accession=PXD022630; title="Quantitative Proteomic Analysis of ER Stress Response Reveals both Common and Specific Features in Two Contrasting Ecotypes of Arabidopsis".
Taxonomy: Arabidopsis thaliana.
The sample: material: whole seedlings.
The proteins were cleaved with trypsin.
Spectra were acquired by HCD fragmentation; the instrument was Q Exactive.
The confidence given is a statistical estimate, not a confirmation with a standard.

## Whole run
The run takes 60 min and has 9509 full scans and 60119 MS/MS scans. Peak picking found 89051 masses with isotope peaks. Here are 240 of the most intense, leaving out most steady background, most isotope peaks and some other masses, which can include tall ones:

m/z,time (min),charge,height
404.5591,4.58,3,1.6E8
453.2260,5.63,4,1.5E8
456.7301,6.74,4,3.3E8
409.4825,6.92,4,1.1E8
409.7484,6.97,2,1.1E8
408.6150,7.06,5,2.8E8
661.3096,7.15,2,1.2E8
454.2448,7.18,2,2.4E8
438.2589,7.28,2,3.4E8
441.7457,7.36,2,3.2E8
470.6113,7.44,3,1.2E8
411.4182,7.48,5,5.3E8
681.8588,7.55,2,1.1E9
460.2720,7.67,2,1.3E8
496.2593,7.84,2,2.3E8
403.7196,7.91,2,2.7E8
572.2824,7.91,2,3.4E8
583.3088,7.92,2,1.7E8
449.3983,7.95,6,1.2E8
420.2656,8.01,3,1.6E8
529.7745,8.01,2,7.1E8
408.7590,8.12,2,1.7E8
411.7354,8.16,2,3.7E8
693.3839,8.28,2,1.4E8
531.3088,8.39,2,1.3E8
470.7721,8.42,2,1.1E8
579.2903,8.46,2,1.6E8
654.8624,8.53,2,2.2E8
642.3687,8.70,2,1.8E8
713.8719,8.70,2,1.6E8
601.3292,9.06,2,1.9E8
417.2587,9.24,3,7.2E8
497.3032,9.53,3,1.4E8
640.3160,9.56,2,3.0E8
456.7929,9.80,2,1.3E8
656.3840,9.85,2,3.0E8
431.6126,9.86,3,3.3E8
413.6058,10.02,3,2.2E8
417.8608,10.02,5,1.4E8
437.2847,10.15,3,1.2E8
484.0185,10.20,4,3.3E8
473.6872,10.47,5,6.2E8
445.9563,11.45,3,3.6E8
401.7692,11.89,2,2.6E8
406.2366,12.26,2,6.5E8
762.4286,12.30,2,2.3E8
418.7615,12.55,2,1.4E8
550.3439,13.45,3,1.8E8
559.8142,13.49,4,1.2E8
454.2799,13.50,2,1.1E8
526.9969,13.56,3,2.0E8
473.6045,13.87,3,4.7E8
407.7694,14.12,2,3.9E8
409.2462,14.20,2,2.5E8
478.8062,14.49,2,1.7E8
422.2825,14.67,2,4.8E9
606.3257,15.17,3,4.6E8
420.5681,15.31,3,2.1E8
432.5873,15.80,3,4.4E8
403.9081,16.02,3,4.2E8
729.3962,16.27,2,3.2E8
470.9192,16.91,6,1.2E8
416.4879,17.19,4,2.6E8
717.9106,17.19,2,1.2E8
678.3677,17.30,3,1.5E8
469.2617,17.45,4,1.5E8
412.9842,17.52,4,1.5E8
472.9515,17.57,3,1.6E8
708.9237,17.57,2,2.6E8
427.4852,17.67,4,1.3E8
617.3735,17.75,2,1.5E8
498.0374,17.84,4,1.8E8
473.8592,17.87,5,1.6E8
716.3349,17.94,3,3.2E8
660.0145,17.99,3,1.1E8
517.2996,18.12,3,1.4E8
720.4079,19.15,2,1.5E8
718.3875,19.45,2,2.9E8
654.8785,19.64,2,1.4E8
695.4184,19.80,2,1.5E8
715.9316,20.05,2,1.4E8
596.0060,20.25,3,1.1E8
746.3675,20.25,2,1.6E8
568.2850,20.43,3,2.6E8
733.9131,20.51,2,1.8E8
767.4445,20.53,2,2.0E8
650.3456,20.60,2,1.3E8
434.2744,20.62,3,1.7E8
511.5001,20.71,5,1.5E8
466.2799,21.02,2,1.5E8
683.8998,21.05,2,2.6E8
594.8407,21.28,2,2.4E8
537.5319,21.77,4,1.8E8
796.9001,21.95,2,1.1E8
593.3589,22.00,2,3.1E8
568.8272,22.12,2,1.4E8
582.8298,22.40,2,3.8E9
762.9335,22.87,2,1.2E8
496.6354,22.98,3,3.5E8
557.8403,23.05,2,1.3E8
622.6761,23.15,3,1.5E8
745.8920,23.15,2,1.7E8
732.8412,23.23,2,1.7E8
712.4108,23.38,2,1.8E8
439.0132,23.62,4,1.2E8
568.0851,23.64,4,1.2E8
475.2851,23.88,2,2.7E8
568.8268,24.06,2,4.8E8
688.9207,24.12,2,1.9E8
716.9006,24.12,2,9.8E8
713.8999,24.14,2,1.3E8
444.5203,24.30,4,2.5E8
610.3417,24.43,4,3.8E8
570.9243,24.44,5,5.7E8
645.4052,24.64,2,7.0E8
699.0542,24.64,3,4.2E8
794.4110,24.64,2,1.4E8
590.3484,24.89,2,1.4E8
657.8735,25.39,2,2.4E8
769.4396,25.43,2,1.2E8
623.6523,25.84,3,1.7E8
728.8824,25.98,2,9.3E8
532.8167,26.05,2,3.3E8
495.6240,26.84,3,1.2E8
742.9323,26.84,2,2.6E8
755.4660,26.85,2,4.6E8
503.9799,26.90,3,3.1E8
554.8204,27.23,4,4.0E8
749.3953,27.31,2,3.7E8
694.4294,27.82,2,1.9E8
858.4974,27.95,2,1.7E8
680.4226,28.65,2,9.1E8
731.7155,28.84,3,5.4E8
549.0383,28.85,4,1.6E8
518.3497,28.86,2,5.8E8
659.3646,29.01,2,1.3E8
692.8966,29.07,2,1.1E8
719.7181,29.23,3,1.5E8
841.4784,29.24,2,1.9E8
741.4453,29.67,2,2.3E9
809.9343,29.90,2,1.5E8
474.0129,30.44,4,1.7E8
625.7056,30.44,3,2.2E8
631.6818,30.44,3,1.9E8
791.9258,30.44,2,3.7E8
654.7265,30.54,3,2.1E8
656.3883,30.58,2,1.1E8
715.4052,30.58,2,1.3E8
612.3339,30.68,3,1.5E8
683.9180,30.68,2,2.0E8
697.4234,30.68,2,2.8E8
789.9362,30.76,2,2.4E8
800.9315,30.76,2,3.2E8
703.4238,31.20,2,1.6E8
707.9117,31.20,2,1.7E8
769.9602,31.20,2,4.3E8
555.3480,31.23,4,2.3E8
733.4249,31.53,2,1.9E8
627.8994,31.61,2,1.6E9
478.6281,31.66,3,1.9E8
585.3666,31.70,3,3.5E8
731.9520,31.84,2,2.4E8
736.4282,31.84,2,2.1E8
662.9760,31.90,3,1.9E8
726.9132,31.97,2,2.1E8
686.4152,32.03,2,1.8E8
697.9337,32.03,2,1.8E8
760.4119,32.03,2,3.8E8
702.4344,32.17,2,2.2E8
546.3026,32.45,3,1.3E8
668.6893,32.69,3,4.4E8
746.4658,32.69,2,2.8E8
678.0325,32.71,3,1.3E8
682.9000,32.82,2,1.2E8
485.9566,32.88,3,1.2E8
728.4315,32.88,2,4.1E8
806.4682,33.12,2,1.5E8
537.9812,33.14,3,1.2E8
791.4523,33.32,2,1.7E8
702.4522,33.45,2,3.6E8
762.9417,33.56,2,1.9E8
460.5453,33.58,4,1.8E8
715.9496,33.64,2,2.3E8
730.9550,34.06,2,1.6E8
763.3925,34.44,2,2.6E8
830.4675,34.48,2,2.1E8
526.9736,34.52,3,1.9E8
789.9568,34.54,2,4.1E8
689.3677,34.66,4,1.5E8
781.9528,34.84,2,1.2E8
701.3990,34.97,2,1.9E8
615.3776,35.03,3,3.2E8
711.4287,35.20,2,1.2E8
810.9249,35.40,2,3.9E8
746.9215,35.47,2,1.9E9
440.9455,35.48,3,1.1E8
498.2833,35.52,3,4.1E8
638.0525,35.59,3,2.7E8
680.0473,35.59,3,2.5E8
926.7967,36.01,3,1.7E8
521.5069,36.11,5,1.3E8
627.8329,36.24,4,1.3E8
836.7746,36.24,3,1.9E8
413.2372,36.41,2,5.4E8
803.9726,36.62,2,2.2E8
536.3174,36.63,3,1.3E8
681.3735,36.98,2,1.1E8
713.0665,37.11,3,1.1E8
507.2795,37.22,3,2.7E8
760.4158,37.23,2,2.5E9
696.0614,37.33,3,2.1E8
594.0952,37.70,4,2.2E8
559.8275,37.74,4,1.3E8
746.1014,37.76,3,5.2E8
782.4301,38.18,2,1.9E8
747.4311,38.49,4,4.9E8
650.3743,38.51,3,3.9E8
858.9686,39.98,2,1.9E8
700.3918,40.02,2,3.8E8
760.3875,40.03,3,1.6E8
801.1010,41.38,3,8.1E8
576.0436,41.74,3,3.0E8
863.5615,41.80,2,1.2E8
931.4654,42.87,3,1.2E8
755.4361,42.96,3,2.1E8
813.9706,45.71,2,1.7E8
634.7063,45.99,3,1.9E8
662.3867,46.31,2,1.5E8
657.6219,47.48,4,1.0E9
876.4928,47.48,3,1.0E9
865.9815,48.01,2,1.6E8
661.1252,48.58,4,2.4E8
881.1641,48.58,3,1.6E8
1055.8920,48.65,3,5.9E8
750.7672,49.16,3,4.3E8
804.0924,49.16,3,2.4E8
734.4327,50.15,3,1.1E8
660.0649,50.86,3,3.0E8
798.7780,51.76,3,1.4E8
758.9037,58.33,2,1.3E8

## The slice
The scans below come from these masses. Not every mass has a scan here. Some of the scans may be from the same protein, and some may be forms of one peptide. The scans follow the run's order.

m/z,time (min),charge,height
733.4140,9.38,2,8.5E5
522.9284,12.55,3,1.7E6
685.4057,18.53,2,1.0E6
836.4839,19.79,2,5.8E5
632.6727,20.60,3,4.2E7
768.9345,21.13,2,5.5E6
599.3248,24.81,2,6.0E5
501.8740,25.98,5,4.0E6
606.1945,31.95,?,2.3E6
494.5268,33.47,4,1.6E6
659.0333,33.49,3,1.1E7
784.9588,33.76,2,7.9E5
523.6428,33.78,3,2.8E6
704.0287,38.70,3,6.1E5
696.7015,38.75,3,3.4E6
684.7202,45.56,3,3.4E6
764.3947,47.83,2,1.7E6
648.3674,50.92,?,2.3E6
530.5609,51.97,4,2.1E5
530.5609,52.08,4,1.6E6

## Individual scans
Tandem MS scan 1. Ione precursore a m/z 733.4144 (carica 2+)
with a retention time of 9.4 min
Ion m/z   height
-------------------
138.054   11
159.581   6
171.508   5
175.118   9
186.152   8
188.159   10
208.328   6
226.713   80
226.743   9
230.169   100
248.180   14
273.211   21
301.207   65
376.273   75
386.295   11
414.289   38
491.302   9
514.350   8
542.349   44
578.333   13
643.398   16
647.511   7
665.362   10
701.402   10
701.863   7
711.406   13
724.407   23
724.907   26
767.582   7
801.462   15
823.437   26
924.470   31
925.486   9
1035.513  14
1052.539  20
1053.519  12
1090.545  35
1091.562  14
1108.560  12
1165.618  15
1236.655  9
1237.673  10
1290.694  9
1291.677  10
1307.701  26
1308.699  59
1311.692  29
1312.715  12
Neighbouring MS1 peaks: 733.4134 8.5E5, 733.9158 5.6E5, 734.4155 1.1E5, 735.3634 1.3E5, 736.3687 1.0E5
Fragment assignments: 376.27 = y1 +K[TMT6plex], 491.30 = y2 +D, 578.33 = y3 +S, 665.36 = y4 +S, 823.44 = y6 +GT, 924.47 = y7 +T, 1052.54 = y8 +Q, 1165.62 = y9 +L, 301.21 = b1 +[TMT6plex]-A, 414.29 = b2 +L, 542.35 = b3 +Q, 643.40 = b4 +T, 801.46 = b6 +GT, 1090.55 = b9 +SSD, 1035.51 = y8-NH3, 273.21 = a1, 386.30 = a2, 514.35 = a3, 724.41 = precursor-H2O++, 724.91 = precursor-NH3++, 230.17 = intact tag, 925.49 = y7 13C, 1091.56 = b9 13C
Plausible peptides:
1. [TMT6plex]-ALQTGTSSDK[TMT6plex] - confident, 99%
Protein: Beta carbonic anhydrase 1, chloroplastic (BCA1, P27140)

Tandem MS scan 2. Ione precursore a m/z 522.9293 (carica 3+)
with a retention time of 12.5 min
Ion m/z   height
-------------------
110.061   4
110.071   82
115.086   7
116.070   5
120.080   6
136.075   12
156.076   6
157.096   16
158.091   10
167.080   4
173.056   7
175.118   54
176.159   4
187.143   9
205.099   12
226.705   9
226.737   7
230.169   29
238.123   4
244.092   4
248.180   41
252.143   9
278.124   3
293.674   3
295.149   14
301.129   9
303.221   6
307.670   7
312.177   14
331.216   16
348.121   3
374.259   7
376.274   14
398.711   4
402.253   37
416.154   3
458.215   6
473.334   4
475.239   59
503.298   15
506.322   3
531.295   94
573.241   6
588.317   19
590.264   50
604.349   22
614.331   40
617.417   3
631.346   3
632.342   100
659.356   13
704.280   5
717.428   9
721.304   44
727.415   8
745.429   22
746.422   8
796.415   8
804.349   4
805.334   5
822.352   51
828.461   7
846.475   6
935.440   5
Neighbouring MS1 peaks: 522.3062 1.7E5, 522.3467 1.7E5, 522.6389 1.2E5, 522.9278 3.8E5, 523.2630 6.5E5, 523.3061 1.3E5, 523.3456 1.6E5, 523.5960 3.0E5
Fragment assignments: 175.12 = y1 +R, 312.18 = y2 +H, 475.24 = y3 +Y, 238.12 = y3++, 590.26 = y4 +D, 721.30 = y5 +M, 822.35 = y6 +T, 935.44 = y7 +L, 331.22 = b1 +[TMT6plex]-T, 402.25 = b2 +A, 531.30 = b3 +E, 632.34 = b4 +T, 745.43 = b5 +L, 846.48 = b6 +T, 158.09 = y1-NH3, 295.15 = y2-NH3, 458.22 = y3-NH3, 573.24 = y4-NH3, 704.28 = y5-NH3, 804.35 = y6-H2O, 805.33 = y6-NH3, 614.33 = b4-H2O, 727.42 = b5-H2O, 828.46 = b6-H2O, 303.22 = a1, 374.26 = a2, 503.30 = a3, 604.35 = a4, 717.43 = a5, 301.13 = int YH, 348.12 = int TMD, 416.15 = int DYH, 110.07 = imm H, 136.08 = imm Y, 230.17 = intact tag, 746.42 = b5 13C
Plausible peptides:
1. [TMT6plex]-TAETLTMDYHR - confident, 99%
Protein: UDP-glucuronic acid decarboxylase 4 (UXS4, Q8S8T4) (or a close relative)

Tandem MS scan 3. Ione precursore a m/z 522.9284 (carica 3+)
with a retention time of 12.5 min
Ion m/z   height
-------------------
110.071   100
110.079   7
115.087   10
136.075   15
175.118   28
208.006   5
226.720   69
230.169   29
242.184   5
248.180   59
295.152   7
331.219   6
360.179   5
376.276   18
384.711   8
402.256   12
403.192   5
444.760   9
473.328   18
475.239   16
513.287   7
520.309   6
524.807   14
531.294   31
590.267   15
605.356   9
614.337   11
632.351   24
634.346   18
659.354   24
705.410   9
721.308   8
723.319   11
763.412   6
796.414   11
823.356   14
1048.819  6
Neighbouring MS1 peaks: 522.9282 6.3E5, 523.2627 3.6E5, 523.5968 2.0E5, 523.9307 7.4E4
The same precursor as scan 2 and at about the same time. Shared peaks include that scan's b1, b2, b3, b4, y1, y3, y4 and y5.
Fragment assignments: 175.12 = y1 +R, 475.24 = y3 +YH, 590.27 = y4 +D, 721.31 = y5 +M, 331.22 = b1 +[TMT6plex]-T, 402.26 = b2 +A, 531.29 = b3 +E, 632.35 = b4 +T, 295.15 = y2-NH3, 513.29 = b3-H2O, 614.34 = b4-H2O, 110.07 = imm H, 136.08 = imm Y, 230.17 = intact tag
Plausible peptides:
1. [TMT6plex]-TAETLTMDYHR - confident, 99%
Protein: UDP-glucuronic acid decarboxylase 4 (UXS4, Q8S8T4) (or a close relative)

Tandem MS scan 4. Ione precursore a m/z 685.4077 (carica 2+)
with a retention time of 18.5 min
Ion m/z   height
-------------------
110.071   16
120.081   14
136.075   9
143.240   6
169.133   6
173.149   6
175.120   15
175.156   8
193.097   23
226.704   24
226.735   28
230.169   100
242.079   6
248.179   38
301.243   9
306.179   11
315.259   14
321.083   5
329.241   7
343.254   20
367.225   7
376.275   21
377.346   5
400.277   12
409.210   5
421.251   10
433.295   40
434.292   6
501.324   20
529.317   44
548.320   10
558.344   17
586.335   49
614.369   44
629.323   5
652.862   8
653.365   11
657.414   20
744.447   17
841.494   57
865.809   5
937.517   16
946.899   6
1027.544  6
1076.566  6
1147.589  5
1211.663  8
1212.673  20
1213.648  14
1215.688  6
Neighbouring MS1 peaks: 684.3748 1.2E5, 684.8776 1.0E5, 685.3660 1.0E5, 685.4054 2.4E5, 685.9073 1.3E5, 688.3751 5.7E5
Fragment assignments: 376.28 = y1 +K[TMT6plex], 433.30 = y2 +G, 548.32 = y3 +D, 744.45 = y5 +PV, 841.49 = y6 +P, 421.25 = y6++, 343.25 = b1 +[TMT6plex]-L, 400.28 = b2 +G, 529.32 = b3 +E, 937.52 = b7, 315.26 = a1, 501.32 = a3, 409.21 = int PPVD, 230.17 = intact tag, 434.29 = y2 13C
Plausible peptides:
1. [TMT6plex]-LGEPPVDGK[TMT6plex] - confident, 99%
Protein: Nuclear protein (At1g16080, A0A178WL48)

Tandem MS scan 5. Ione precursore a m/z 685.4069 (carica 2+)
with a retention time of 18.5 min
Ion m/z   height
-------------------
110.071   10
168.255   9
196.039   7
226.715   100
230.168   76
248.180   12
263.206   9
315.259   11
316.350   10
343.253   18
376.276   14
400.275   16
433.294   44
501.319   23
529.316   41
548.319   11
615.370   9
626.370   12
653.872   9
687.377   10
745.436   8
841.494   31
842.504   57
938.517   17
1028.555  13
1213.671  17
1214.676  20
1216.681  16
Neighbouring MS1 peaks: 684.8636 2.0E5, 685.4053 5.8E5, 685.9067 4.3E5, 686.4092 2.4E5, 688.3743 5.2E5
Same precursor as scan 4 and at about the same time. The peaks in common include scan 4's b1, b2, b3, y1, y2, y3 and y6.
Fragment assignments: 376.28 = y1 +K[TMT6plex], 433.29 = y2 +G, 548.32 = y3 +D, 841.49 = y6 +PPV, 343.25 = b1 +[TMT6plex]-L, 400.28 = b2 +G, 529.32 = b3 +E, 626.37 = b4 +P, 315.26 = a1, 501.32 = a3, 230.17 = intact tag
Plausible peptides:
1. [TMT6plex]-LGEPPVDGK[TMT6plex] - confident, 99%
Protein: Nuclear protein (At1g16080, A0A178WL48)

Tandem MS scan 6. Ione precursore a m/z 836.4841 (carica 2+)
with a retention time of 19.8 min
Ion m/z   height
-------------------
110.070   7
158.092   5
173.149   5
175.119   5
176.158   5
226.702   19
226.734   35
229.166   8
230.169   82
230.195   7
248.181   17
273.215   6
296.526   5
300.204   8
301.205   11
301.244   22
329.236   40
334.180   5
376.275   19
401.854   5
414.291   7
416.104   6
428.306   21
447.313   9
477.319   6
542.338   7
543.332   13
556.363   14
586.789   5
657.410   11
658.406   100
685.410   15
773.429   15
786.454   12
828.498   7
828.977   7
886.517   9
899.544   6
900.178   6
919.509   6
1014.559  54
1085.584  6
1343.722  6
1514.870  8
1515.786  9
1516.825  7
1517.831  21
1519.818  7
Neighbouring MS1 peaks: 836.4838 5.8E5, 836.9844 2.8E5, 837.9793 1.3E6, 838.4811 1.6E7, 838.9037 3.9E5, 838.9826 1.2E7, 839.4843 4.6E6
Fragment assignments: 376.28 = y1 +K[TMT6plex], 447.31 = y2 +A, 658.41 = y4 +PN, 773.43 = y5 +D, 886.52 = y6 +I, 1343.72 = y10, 329.24 = b1 +[TMT6plex]-V, 428.31 = b2 +V, 556.36 = b3 +Q, 685.41 = b4 +E, 786.45 = b5 +T, 899.54 = b6 +I, 1014.56 = b7 +D, 301.24 = a1, 657.41 = a4, 230.17 = intact tag
Plausible peptides:
1. [TMT6plex]-VVQETIDPNAK[TMT6plex] - confident, 99%
Protein: UDP-glucuronic acid decarboxylase 4 (UXS4, Q8S8T4)

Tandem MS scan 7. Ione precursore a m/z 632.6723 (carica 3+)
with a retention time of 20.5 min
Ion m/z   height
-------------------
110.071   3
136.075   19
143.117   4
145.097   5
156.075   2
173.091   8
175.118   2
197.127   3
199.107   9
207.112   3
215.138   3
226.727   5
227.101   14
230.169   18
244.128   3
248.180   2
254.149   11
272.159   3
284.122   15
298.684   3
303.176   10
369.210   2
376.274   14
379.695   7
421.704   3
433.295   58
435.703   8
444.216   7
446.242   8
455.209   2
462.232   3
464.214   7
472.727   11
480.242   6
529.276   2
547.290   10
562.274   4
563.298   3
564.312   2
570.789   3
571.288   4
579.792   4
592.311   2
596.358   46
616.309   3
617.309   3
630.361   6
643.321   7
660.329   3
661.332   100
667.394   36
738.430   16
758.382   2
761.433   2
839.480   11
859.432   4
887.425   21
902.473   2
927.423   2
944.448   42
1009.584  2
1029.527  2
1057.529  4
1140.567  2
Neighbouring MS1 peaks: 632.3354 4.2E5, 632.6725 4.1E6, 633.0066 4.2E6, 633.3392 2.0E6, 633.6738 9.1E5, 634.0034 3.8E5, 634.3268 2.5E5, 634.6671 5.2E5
Fragment assignments: 376.27 = y1 +K[TMT6plex], 433.30 = y2 +G, 596.36 = y3 +Y, 298.68 = y3++, 667.39 = y4 +A, 738.43 = y5 +A, 839.48 = y6 +T, 1009.58 = y8 +GL, 446.24 = b2 +[TMT6plex]-TD, 547.29 = b3 +T, 661.33 = b4 +N, 758.38 = b5 +P, 887.43 = b6 +E, 944.45 = b7 +G, 1057.53 = b8 +L, 529.28 = b3-H2O, 643.32 = b4-H2O, 927.42 = b7-NH3, 1140.57 = b9-H2O, 859.43 = a6, 1029.53 = a8, 145.10 = int TA-CO, 173.09 = int TA, 197.13 = int LT-H2O, 199.11 = int PE-CO, 215.14 = int LT, 227.10 = int PE, 244.13 = int TAA, 254.15 = int GLT-H2O, 272.16 = int GLT, 284.12 = int PEG, 136.08 = imm Y, 230.17 = intact tag
Plausible peptides:
1. [TMT6plex]-TDTNPEGLTAAYGK[TMT6plex] - confident, 99%
Protein: Nuclear protein (At1g16080, A0A178WL48)

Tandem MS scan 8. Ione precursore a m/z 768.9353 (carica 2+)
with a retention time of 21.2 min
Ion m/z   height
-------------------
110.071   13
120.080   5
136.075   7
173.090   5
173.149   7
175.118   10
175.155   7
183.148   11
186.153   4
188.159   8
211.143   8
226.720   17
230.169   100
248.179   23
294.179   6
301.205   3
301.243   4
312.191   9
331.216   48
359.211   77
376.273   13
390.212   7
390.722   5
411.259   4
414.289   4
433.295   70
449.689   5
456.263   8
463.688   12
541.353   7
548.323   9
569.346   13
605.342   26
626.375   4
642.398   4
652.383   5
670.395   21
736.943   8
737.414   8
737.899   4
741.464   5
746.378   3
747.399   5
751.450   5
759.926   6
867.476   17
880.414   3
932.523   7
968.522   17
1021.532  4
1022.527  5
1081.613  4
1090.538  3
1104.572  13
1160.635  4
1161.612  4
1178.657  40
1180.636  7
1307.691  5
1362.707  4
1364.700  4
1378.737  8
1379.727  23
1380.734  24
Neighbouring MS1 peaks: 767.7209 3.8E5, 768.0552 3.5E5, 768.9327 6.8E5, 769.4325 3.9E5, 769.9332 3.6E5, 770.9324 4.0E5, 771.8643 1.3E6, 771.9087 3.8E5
Fragment assignments: 376.27 = y1 +K[TMT6plex], 433.30 = y2 +G, 548.32 = y3 +D, 605.34 = y4 +G, 867.48 = y6 +VY, 968.52 = y7 +T, 1081.61 = y8 +L, 1178.66 = y9 +P, 359.21 = b1 +[TMT6plex]-E, 456.26 = b2 +P, 569.35 = b3 +L, 670.40 = b4 +T, 932.52 = b6 +VY, 1104.57 = b8 +GD, 1160.64 = y9-H2O, 652.38 = b4-H2O, 751.45 = b5-H2O, 331.22 = a1, 541.35 = a3, 642.40 = a4, 759.93 = precursor-H2O++, 183.15 = int PL-CO, 211.14 = int PL, 294.18 = int PLT-H2O, 312.19 = int PLT, 411.26 = int PLTV, 136.08 = imm Y, 230.17 = intact tag
Plausible peptides:
1. [TMT6plex]-EPLTVYGDGK[TMT6plex] - confident, 99%
Protein: UDP-glucuronic acid decarboxylase 4 (UXS4, Q8S8T4) (or a close relative)

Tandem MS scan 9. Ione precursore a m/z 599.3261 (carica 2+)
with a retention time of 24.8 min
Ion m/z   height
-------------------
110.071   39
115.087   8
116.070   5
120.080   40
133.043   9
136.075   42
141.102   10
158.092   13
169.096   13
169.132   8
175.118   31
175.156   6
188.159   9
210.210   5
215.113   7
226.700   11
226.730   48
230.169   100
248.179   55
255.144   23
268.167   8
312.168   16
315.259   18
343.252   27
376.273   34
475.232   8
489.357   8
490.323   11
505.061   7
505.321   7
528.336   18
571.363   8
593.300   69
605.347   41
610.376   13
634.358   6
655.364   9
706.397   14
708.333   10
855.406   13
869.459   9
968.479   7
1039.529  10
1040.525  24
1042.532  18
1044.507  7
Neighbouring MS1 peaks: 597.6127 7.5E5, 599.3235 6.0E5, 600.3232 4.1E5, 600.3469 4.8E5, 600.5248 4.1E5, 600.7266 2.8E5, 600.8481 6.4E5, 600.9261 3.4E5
Fragment assignments: 175.12 = y1 +R, 593.30 = y5, 708.33 = y6 +N[Deamidated], 855.41 = y7 +F, 343.25 = b1 +[TMT6plex]-I, 490.32 = b2 +F, 605.35 = b3 +N[Deamidated], 706.40 = b4 +T, 869.46 = b5 +Y, 158.09 = y1-NH3, 255.14 = y2-NH3, 312.17 = y3-NH3, 475.23 = y4-NH3, 315.26 = a1, 120.08 = imm F, 136.08 = imm Y, 230.17 = intact tag
Plausible peptides:
1. [TMT6plex]-IFN[Deamidated]TYGPR - confident, 99%
Protein: UDP-glucuronic acid decarboxylase 4 (UXS4, Q8S8T4) (or a close relative)

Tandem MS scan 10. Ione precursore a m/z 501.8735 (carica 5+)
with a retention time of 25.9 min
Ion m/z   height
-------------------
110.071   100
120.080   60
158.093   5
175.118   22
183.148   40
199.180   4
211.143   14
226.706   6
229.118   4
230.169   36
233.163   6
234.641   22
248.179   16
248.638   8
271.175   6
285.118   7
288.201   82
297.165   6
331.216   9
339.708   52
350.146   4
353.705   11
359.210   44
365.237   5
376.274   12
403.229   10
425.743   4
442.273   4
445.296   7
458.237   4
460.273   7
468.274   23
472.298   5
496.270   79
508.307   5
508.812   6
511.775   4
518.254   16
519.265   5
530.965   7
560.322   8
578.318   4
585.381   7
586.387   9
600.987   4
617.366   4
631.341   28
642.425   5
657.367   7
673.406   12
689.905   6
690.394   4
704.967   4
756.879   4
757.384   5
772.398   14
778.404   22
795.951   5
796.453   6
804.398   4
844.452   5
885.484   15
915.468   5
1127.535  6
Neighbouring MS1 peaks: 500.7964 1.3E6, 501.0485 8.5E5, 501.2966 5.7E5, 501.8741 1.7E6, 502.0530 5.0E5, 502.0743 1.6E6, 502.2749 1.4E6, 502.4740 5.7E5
Fragment assignments: 175.12 = y1 +R, 288.20 = y2 +L, 403.23 = y3 +D, 518.25 = y4 +D, 631.34 = y5 +L, 778.40 = y6 +F, 915.47 = y7 +H, 458.24 = y7++, 1127.54 = y9 +PD, 359.21 = b1 +[TMT6plex]-E, 496.27 = b2 +H, 248.64 = b2++, 297.17 = b3++ +P, 353.71 = b4++ +I, 689.91 = b8++, 460.27 = b8+++, 795.95 = b10++ +PD, 530.97 = b10+++, 158.09 = y1-NH3, 271.18 = y2-NH3, 331.22 = a1, 468.27 = a2, 183.15 = int PI-CO, 211.14 = int PI, 229.12 = int ID, 350.15 = int PDH, 445.30 = int SK[TMT6plex], 560.32 = int DSK[TMT6plex], 657.37 = int DSK[TMT6plex]P, 673.41 = int IDSK[TMT6plex], 110.07 = imm H, 120.08 = imm F, 230.17 = intact tag, 519.27 = y4 13C, 796.45 = b10++ 13C
Plausible peptides:
1. [TMT6plex]-EHPIIDSK[TMT6plex]PDHFLDDLR - confident, 99%
Protein: NEDD8-activating enzyme E1 regulatory subunit AXR1 (AXR1, P42744)

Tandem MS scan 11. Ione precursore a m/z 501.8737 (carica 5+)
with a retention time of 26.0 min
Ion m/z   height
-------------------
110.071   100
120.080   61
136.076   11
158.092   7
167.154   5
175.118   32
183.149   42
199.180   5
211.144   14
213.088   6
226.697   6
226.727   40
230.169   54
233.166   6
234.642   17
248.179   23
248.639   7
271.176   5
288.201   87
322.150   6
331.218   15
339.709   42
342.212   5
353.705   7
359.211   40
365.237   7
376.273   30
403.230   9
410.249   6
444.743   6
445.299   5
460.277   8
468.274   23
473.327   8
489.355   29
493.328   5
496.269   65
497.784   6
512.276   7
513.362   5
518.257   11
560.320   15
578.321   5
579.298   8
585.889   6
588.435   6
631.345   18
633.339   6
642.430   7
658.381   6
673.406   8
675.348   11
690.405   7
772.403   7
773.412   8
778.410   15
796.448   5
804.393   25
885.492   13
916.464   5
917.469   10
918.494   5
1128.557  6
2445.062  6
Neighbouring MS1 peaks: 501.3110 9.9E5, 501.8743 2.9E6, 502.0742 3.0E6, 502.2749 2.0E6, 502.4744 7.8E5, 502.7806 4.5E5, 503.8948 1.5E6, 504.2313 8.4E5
Same precursor as scan 10 and at about the same time. The peaks in common include that scan's b4++, b8+++, y1, y2, y3, y4, y5 and y6.
Fragment assignments: 175.12 = y1 +R, 288.20 = y2 +L, 403.23 = y3 +D, 518.26 = y4 +D, 631.35 = y5 +L, 778.41 = y6 +F, 359.21 = b1 +[TMT6plex]-E, 496.27 = b2 +H, 248.64 = b2++, 353.71 = b4++ +PI, 410.25 = b5++ +I, 460.28 = b8+++ +DSK[TMT6plex], 158.09 = y1-NH3, 271.18 = y2-NH3, 331.22 = a1, 468.27 = a2, 183.15 = int PI-CO, 211.14 = int PI, 213.09 = int PD, 445.30 = int SK[TMT6plex], 560.32 = int DSK[TMT6plex], 673.41 = int IDSK[TMT6plex], 110.07 = imm H, 120.08 = imm F, 230.17 = intact tag
Plausible peptides:
1. [TMT6plex]-EHPIIDSK[TMT6plex]PDHFLDDLR - confident, 99%
Protein: NEDD8-activating enzyme E1 regulatory subunit AXR1 (AXR1, P42744)

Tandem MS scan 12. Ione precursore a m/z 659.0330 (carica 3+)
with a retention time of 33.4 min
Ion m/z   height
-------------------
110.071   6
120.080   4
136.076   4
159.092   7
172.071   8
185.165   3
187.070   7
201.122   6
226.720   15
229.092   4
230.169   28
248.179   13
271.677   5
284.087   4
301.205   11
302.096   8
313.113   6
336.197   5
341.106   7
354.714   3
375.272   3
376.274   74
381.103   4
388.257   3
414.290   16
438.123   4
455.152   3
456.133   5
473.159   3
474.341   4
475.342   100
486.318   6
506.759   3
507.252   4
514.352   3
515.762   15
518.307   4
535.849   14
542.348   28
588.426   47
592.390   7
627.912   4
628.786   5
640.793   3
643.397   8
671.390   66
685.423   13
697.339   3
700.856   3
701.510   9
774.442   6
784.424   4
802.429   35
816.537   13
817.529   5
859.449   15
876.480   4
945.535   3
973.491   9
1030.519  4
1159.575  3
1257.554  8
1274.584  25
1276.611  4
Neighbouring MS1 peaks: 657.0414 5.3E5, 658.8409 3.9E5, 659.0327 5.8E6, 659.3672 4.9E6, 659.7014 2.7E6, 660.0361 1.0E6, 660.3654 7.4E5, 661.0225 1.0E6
Fragment assignments: 376.27 = y1 +K[TMT6plex], 475.34 = y2 +V, 588.43 = y3 +L, 701.51 = y4 +L, 816.54 = y5 +D, 301.21 = b1 +[TMT6plex]-A, 414.29 = b2 +L, 542.35 = b3 +Q, 671.39 = b4 +E, 802.43 = b5 +M, 859.45 = b6 +G, 973.49 = b7 +N, 1030.52 = b8 +G, 1274.58 = b10 +ED, 784.42 = b5-H2O, 1257.55 = b10-NH3, 514.35 = a3, 643.40 = a4, 774.44 = a5, 172.07 = int GN, 187.07 = int GE, 229.09 = int GNG, 284.09 = int GED-H2O, 302.10 = int GED, 230.17 = intact tag, 817.53 = y5 13C
Plausible peptides:
1. [TMT6plex]-ALQEMGNGEDLLVK[TMT6plex] - confident, 99%
Protein: Nuclear protein (At1g16080, A0A178WL48)

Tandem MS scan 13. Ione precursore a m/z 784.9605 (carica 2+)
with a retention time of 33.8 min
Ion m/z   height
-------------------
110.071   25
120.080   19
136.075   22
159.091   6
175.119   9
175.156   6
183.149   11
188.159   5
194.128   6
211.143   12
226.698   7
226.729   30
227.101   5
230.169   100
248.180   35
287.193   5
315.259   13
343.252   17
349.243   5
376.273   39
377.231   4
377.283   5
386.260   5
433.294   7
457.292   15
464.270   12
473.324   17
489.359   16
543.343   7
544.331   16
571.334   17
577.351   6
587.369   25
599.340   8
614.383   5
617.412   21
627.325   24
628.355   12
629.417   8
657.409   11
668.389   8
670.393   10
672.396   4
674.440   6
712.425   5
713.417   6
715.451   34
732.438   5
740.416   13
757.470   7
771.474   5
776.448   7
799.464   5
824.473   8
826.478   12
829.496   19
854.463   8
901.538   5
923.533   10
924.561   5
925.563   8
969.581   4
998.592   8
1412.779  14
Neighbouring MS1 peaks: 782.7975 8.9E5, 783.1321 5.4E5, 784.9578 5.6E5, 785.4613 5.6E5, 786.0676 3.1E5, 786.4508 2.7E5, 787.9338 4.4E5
Fragment assignments: 376.27 = y1 +K[TMT6plex], 489.36 = y2 +L, 715.45 = y4 +PE, 901.54 = y5 +W, 998.59 = y6 +P, 343.25 = b1 +[TMT6plex]-L, 457.29 = b2 +N, 571.33 = b3 +N, 668.39 = b4 +P, 854.46 = b5 +W, 315.26 = a1, 543.34 = a3, 826.48 = a5, 776.45 = precursor-NH3++, 159.09 = imm W, 230.17 = intact tag, 377.28 = y1 13C
Plausible peptides:
1. [TMT6plex]-LNNPWPELK[TMT6plex] - confident, 99%
Protein: NEDD8-activating enzyme E1 regulatory subunit AXR1 (AXR1, P42744)

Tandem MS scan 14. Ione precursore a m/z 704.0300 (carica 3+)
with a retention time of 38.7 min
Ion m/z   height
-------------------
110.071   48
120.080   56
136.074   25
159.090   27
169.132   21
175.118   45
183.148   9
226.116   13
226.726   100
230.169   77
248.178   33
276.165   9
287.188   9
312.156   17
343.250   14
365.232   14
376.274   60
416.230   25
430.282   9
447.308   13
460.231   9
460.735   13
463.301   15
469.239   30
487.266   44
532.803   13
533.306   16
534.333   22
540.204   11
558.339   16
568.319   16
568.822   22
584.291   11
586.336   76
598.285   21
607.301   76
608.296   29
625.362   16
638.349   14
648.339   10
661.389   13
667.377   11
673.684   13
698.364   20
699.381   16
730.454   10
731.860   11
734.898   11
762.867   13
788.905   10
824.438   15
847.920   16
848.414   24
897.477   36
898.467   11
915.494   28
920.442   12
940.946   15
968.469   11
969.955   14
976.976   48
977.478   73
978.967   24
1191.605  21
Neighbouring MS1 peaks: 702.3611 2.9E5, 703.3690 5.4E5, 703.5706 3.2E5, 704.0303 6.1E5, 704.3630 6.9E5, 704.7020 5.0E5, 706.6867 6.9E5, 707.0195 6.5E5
Fragment assignments: 175.12 = y1 +R, 276.17 = y2 +T, 648.34 = y5 +LVC[Carbamidomethyl], 915.49 = y8 +GPI, 607.30 = y10++ +FE[Cation:Na], 762.87 = y13++ +PVD, 847.92 = y15++ +AV, 287.19 = b1 +[TMT6plex]-G, 416.23 = b2 +E, 487.27 = b3 +A, 586.34 = b4 +V, 897.48 = b7 +PVD, 898.47 = y8-NH3, 598.29 = y10-H2O++, 568.32 = b4-H2O, 558.34 = a4, 698.36 = precursor-NH3+++, 312.16 = int PVD, 120.08 = imm F, 230.17 = intact tag, 848.41 = y15++ 13C
Plausible peptides:
1. [TMT6plex]-GEAVPVDFEGPILVC[Carbamidomethyl]TR and a sodium ion in place of a proton (+21.982 Da), position not fixed by the fragments - fairly confident, 90%
Protein: Nuclear protein (At1g16080, A0A178WL48)

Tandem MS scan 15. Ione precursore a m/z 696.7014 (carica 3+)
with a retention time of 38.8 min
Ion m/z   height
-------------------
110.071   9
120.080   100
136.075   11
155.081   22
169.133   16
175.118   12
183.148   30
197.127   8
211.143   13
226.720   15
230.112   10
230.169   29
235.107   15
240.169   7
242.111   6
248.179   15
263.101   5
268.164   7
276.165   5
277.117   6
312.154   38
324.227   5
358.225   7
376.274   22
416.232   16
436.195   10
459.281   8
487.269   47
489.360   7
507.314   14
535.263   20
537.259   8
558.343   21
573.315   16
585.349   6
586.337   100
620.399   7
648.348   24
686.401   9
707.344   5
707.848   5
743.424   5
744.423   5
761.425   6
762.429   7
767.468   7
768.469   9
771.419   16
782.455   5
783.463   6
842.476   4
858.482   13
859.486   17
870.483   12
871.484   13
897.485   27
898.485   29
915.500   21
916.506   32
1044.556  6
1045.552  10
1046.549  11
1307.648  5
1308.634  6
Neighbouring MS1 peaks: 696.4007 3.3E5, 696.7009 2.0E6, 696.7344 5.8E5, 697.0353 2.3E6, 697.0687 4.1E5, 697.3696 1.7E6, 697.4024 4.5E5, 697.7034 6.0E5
Compared with scan 14, the neutral mass is about 21.99 Da lighter. The peaks in common include scan 14's b2, b3, b4, b7, y1, y2, y5 and y8.
Fragment assignments: 175.12 = y1 +R, 276.17 = y2 +T, 436.20 = y3 +C[Carbamidomethyl], 535.26 = y4 +V, 648.35 = y5 +L, 761.43 = y6 +I, 858.48 = y7 +P, 915.50 = y8 +G, 416.23 = b2 +[TMT6plex]-GE, 487.27 = b3 +A, 586.34 = b4 +V, 782.46 = b6 +PV, 897.49 = b7 +D, 1044.56 = b8 +F, 743.42 = y6-H2O, 898.49 = y8-NH3, 558.34 = a4, 155.08 = int GP, 169.13 = int VP-CO, 183.15 = int PI-CO, 197.13 = int VP, 211.14 = int PI, 235.11 = int DF-CO, 263.10 = int DF, 268.16 = int AVP, 277.12 = int FE, 312.15 = int PVD, 324.23 = int PIL, 120.08 = imm F, 230.17 = intact tag
Plausible peptides:
1. [TMT6plex]-GEAVPVDFEGPILVC[Carbamidomethyl]TR - confident, 99%
Protein: Nuclear protein (At1g16080, A0A178WL48)

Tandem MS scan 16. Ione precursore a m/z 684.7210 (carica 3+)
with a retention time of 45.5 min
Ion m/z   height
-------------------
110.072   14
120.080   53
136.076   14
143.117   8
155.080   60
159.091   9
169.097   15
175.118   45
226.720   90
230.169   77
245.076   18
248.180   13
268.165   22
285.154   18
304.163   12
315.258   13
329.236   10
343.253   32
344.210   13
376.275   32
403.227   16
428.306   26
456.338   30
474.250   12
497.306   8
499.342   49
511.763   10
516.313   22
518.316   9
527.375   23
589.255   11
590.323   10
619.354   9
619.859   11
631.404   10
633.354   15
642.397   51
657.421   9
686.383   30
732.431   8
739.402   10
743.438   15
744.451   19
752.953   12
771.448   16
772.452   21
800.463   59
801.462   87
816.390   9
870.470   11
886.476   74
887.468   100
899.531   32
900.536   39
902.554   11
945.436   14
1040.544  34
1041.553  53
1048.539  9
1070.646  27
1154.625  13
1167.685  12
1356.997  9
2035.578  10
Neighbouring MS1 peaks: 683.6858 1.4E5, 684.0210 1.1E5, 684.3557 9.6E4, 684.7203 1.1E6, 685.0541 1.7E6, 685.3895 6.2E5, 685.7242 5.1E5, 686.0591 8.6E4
Fragment assignments: 175.12 = y1 +R, 304.16 = y2 +E, 403.23 = y3 +V, 516.31 = y4 +L, 743.44 = y6 +NL, 800.46 = y7 +G, 899.53 = y8 +V, 343.25 = b1 +[TMT6plex]-L, 456.34 = b2 +L, 527.38 = b3 +A, 642.40 = b4 +D, 771.45 = b5 +E, 886.48 = b6 +D, 1040.54 = b8 +PG, 315.26 = a1, 268.17 = int PGL, 285.15 = int GNL, 230.17 = intact tag
Plausible peptides:
1. [TMT6plex]-LLADEDPGLVGNLLVER - confident, 99%
Protein: D-cysteine desulfhydrase (AT9943_LOCUS3354, A0A7G2DZQ8)

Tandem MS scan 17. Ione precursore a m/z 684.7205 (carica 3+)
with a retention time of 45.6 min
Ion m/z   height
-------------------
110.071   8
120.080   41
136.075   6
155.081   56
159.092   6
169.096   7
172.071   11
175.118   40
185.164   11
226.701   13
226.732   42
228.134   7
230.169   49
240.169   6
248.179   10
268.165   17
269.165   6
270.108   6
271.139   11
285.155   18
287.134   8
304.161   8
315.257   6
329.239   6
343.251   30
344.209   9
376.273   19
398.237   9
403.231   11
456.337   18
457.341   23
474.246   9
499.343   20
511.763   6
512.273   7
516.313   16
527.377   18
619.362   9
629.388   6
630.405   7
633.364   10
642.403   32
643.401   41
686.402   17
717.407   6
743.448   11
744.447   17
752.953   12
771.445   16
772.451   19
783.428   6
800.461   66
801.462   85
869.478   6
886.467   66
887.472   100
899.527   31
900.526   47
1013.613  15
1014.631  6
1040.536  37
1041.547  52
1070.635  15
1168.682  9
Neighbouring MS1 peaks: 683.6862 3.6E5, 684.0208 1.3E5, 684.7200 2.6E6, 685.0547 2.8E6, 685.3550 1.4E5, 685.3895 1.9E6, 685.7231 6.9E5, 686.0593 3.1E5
Same precursor as scan 16 and at about the same time. The peaks in common include that scan's b8, y1, y2, y3, y4, y6, y7 and y8.
Fragment assignments: 175.12 = y1 +R, 304.16 = y2 +E, 403.23 = y3 +V, 516.31 = y4 +L, 629.39 = y5 +L, 743.45 = y6 +N, 800.46 = y7 +G, 899.53 = y8 +V, 343.25 = b1 +[TMT6plex]-L, 456.34 = b2 +L, 527.38 = b3 +A, 642.40 = b4 +D, 771.45 = b5 +E, 886.47 = b6 +D, 1040.54 = b8 +PG, 287.13 = y2-NH3, 783.43 = y7-NH3, 315.26 = a1, 268.17 = int PGL, 270.11 = int DPG, 271.14 = int VGN, 285.16 = int GNL, 398.24 = int GNLL, 230.17 = intact tag, 269.17 = int PGL 13C
Plausible peptides:
1. [TMT6plex]-LLADEDPGLVGNLLVER - confident, 99%
Protein: D-cysteine desulfhydrase (AT9943_LOCUS3354, A0A7G2DZQ8)

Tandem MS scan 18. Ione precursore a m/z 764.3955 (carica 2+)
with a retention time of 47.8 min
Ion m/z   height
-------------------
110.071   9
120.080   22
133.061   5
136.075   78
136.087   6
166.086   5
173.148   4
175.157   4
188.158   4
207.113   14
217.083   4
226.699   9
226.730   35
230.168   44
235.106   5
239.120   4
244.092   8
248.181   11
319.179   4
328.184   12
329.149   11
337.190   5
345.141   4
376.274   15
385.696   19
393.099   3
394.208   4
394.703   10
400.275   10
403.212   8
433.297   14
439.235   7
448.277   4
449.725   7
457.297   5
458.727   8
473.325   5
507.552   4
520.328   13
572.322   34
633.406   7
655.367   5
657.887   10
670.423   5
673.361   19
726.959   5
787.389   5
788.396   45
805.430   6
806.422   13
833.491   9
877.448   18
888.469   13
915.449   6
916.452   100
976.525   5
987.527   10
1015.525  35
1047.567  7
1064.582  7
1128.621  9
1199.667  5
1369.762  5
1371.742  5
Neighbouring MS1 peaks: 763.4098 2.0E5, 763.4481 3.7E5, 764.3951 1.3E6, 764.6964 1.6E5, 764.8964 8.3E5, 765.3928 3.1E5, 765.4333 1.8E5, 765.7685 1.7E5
Fragment assignments: 166.09 = y1 +F, 329.15 = y2 +Y, 400.28 = b2 +[TMT6plex]-GL, 457.30 = b3 +G, 572.32 = b4 +D, 673.36 = b5 +T, 788.40 = b6 +D, 916.45 = b7 +Q, 1015.53 = b8 +V, 1128.62 = b9 +L, 1199.67 = b10 +A, 655.37 = b5-H2O, 888.47 = a7, 987.53 = a8, 207.11 = int AY-CO, 217.08 = int DT, 235.11 = int AY, 244.09 = int DQ, 345.14 = int TDQ, 120.08 = imm F, 136.08 = imm Y, 230.17 = intact tag
Plausible peptides:
1. [TMT6plex]-GLGDTDQVLAYF - confident, 99%
Protein: Nuclear protein (At1g16080, A0A178WL48)

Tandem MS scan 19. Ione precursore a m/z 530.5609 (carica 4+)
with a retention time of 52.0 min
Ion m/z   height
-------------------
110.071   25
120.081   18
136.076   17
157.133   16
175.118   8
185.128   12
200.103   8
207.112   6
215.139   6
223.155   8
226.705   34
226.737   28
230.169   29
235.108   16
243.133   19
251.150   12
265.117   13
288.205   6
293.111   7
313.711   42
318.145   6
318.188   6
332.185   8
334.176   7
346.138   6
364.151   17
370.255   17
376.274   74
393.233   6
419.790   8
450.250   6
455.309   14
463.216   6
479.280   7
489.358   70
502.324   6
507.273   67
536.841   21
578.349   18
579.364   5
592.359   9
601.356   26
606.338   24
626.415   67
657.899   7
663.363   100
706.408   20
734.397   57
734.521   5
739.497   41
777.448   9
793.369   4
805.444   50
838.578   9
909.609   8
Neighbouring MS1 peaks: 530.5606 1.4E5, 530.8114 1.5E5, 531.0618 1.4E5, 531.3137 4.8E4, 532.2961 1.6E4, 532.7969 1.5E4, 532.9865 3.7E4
Fragment assignments: 376.27 = y1 +K[TMT6plex], 489.36 = y2 +L, 626.42 = y3 +H, 313.71 = y3++, 739.50 = y4 +L, 370.26 = y4++, 838.58 = y5 +V, 419.79 = y5++, 909.61 = y6 +A, 455.31 = y6++, 536.84 = y7++ +Y, 601.36 = y8++ +E, 657.90 = y9++ +I, 393.23 = b1 +[TMT6plex]-Y, 450.25 = b2 +G, 507.27 = b3 +G, 606.34 = b4 +V, 663.36 = b5 +G, 734.40 = b6 +A, 805.44 = b7 +A, 592.36 = y8-H2O++, 479.28 = a3, 578.35 = a4, 706.41 = a6, 777.45 = a7, 157.13 = int AI-CO, 185.13 = int AI, 200.10 = int GAA, 207.11 = int YA-CO, 215.14 = int IE-CO, 223.16 = int LH-CO, 235.11 = int YA, 243.13 = int IE, 251.15 = int LH, 265.12 = int EY-CO, 293.11 = int EY, 334.18 = int YAV, 346.14 = int EYA-H2O, 364.15 = int EYA, 463.22 = int EYAV, 110.07 = imm H, 136.08 = imm Y, 230.17 = intact tag
Plausible peptides:
1. [TMT6plex]-YGGVGAAIEYAVLHLK[TMT6plex] - confident, 99%
Protein: Beta carbonic anhydrase 1, chloroplastic (BCA1, P27140)

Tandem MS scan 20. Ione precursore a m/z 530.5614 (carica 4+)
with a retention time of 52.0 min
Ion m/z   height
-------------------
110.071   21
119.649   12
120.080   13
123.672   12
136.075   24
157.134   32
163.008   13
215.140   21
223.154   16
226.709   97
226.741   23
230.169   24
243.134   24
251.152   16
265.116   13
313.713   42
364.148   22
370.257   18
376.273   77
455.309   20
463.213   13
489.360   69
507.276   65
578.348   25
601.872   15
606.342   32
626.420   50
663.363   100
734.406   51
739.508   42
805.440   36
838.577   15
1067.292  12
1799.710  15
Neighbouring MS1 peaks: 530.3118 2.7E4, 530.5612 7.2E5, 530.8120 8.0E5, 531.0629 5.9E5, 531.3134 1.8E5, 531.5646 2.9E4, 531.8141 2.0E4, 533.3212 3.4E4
The same precursor as scan 19 and at about the same time. Shared peaks include scan 19's y1, y2, y3, y3++, y4, y4++, y5 and y6++.
Fragment assignments: 376.27 = y1 +K[TMT6plex], 489.36 = y2 +L, 626.42 = y3 +H, 313.71 = y3++, 739.51 = y4 +L, 370.26 = y4++, 838.58 = y5 +V, 455.31 = y6++ +A, 507.28 = b3 +[TMT6plex]-YGG, 606.34 = b4 +V, 663.36 = b5 +G, 734.41 = b6 +A, 805.44 = b7 +A, 578.35 = a4, 215.14 = int IE-CO, 223.15 = int LH-CO, 243.13 = int IE, 251.15 = int LH, 364.15 = int EYA, 463.21 = int EYAV, 110.07 = imm H, 136.08 = imm Y, 230.17 = intact tag
Plausible peptides:
1. [TMT6plex]-YGGVGAAIEYAVLHLK[TMT6plex] - confident, 99%
Protein: Beta carbonic anhydrase 1, chloroplastic (BCA1, P27140)

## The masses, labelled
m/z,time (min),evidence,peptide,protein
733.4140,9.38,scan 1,[TMT6plex]-ALQTGTSSDK[TMT6plex],BCA1
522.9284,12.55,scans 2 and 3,[TMT6plex]-TAETLTMDYHR,UXS4 (or a close relative)
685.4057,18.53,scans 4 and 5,[TMT6plex]-LGEPPVDGK[TMT6plex],Nuclear protein (A0A178WL48)
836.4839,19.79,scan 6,[TMT6plex]-VVQETIDPNAK[TMT6plex],UXS4
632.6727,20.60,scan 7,[TMT6plex]-TDTNPEGLTAAYGK[TMT6plex],Nuclear protein (A0A178WL48)
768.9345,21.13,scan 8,[TMT6plex]-EPLTVYGDGK[TMT6plex],UXS4 (or a close relative)
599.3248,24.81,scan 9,[TMT6plex]-IFN[Deamidated]TYGPR,UXS4 (or a close relative)
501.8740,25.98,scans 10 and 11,[TMT6plex]-EHPIIDSK[TMT6plex]PDHFLDDLR,AXR1
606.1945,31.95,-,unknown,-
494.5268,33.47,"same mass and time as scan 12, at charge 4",[TMT6plex]-ALQEMGNGEDLLVK[TMT6plex],Nuclear protein (A0A178WL48)
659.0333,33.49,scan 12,[TMT6plex]-ALQEMGNGEDLLVK[TMT6plex],Nuclear protein (A0A178WL48)
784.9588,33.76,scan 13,[TMT6plex]-LNNPWPELK[TMT6plex],AXR1
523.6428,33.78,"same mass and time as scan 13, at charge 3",[TMT6plex]-LNNPWPELK[TMT6plex],AXR1
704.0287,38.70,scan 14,[TMT6plex]-GEAVPVDFEGPILVC[Carbamidomethyl]TR with a sodium ion in place of a proton (+21.982 Da) (unlocalised),Nuclear protein (A0A178WL48)
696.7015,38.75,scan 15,[TMT6plex]-GEAVPVDFEGPILVC[Carbamidomethyl]TR,Nuclear protein (A0A178WL48)
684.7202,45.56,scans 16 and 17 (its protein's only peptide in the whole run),[TMT6plex]-LLADEDPGLVGNLLVER,D-cysteine desulfhydrase (A0A7G2DZQ8) (rests on one peptide)
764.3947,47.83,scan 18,[TMT6plex]-GLGDTDQVLAYF,Nuclear protein (A0A178WL48)
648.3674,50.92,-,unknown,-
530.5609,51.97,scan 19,[TMT6plex]-YGGVGAAIEYAVLHLK[TMT6plex],BCA1
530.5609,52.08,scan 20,[TMT6plex]-YGGVGAAIEYAVLHLK[TMT6plex],BCA1

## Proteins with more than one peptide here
- Scans 1, 19 and 20: 2 peptides of Beta carbonic anhydrase 1, chloroplastic (BCA1, P27140). These scans cover residues 114-123 and 203-218 of its 347 residues.
- Scans 2, 3, 6, 8 and 9: 4 peptides of UDP-glucuronic acid decarboxylase 4 (UXS4, Q8S8T4). These scans cover residues 269-279, 290-297, 317-326 and 369-379 of its 443 residues. 3 of the peptides could also come from a close relative.
- Scans 4, 5, 7, 12, 14, 15 and 18: 5 peptides of Nuclear protein (At1g16080, A0A178WL48). These scans cover residues 68-81, 83-99, 134-145 and 150-172 of its 313 residues.
- Scans 10, 11 and 13: 2 peptides of NEDD8-activating enzyme E1 regulatory subunit AXR1 (AXR1, P42744). These scans cover residues 179-204 of its 540 residues.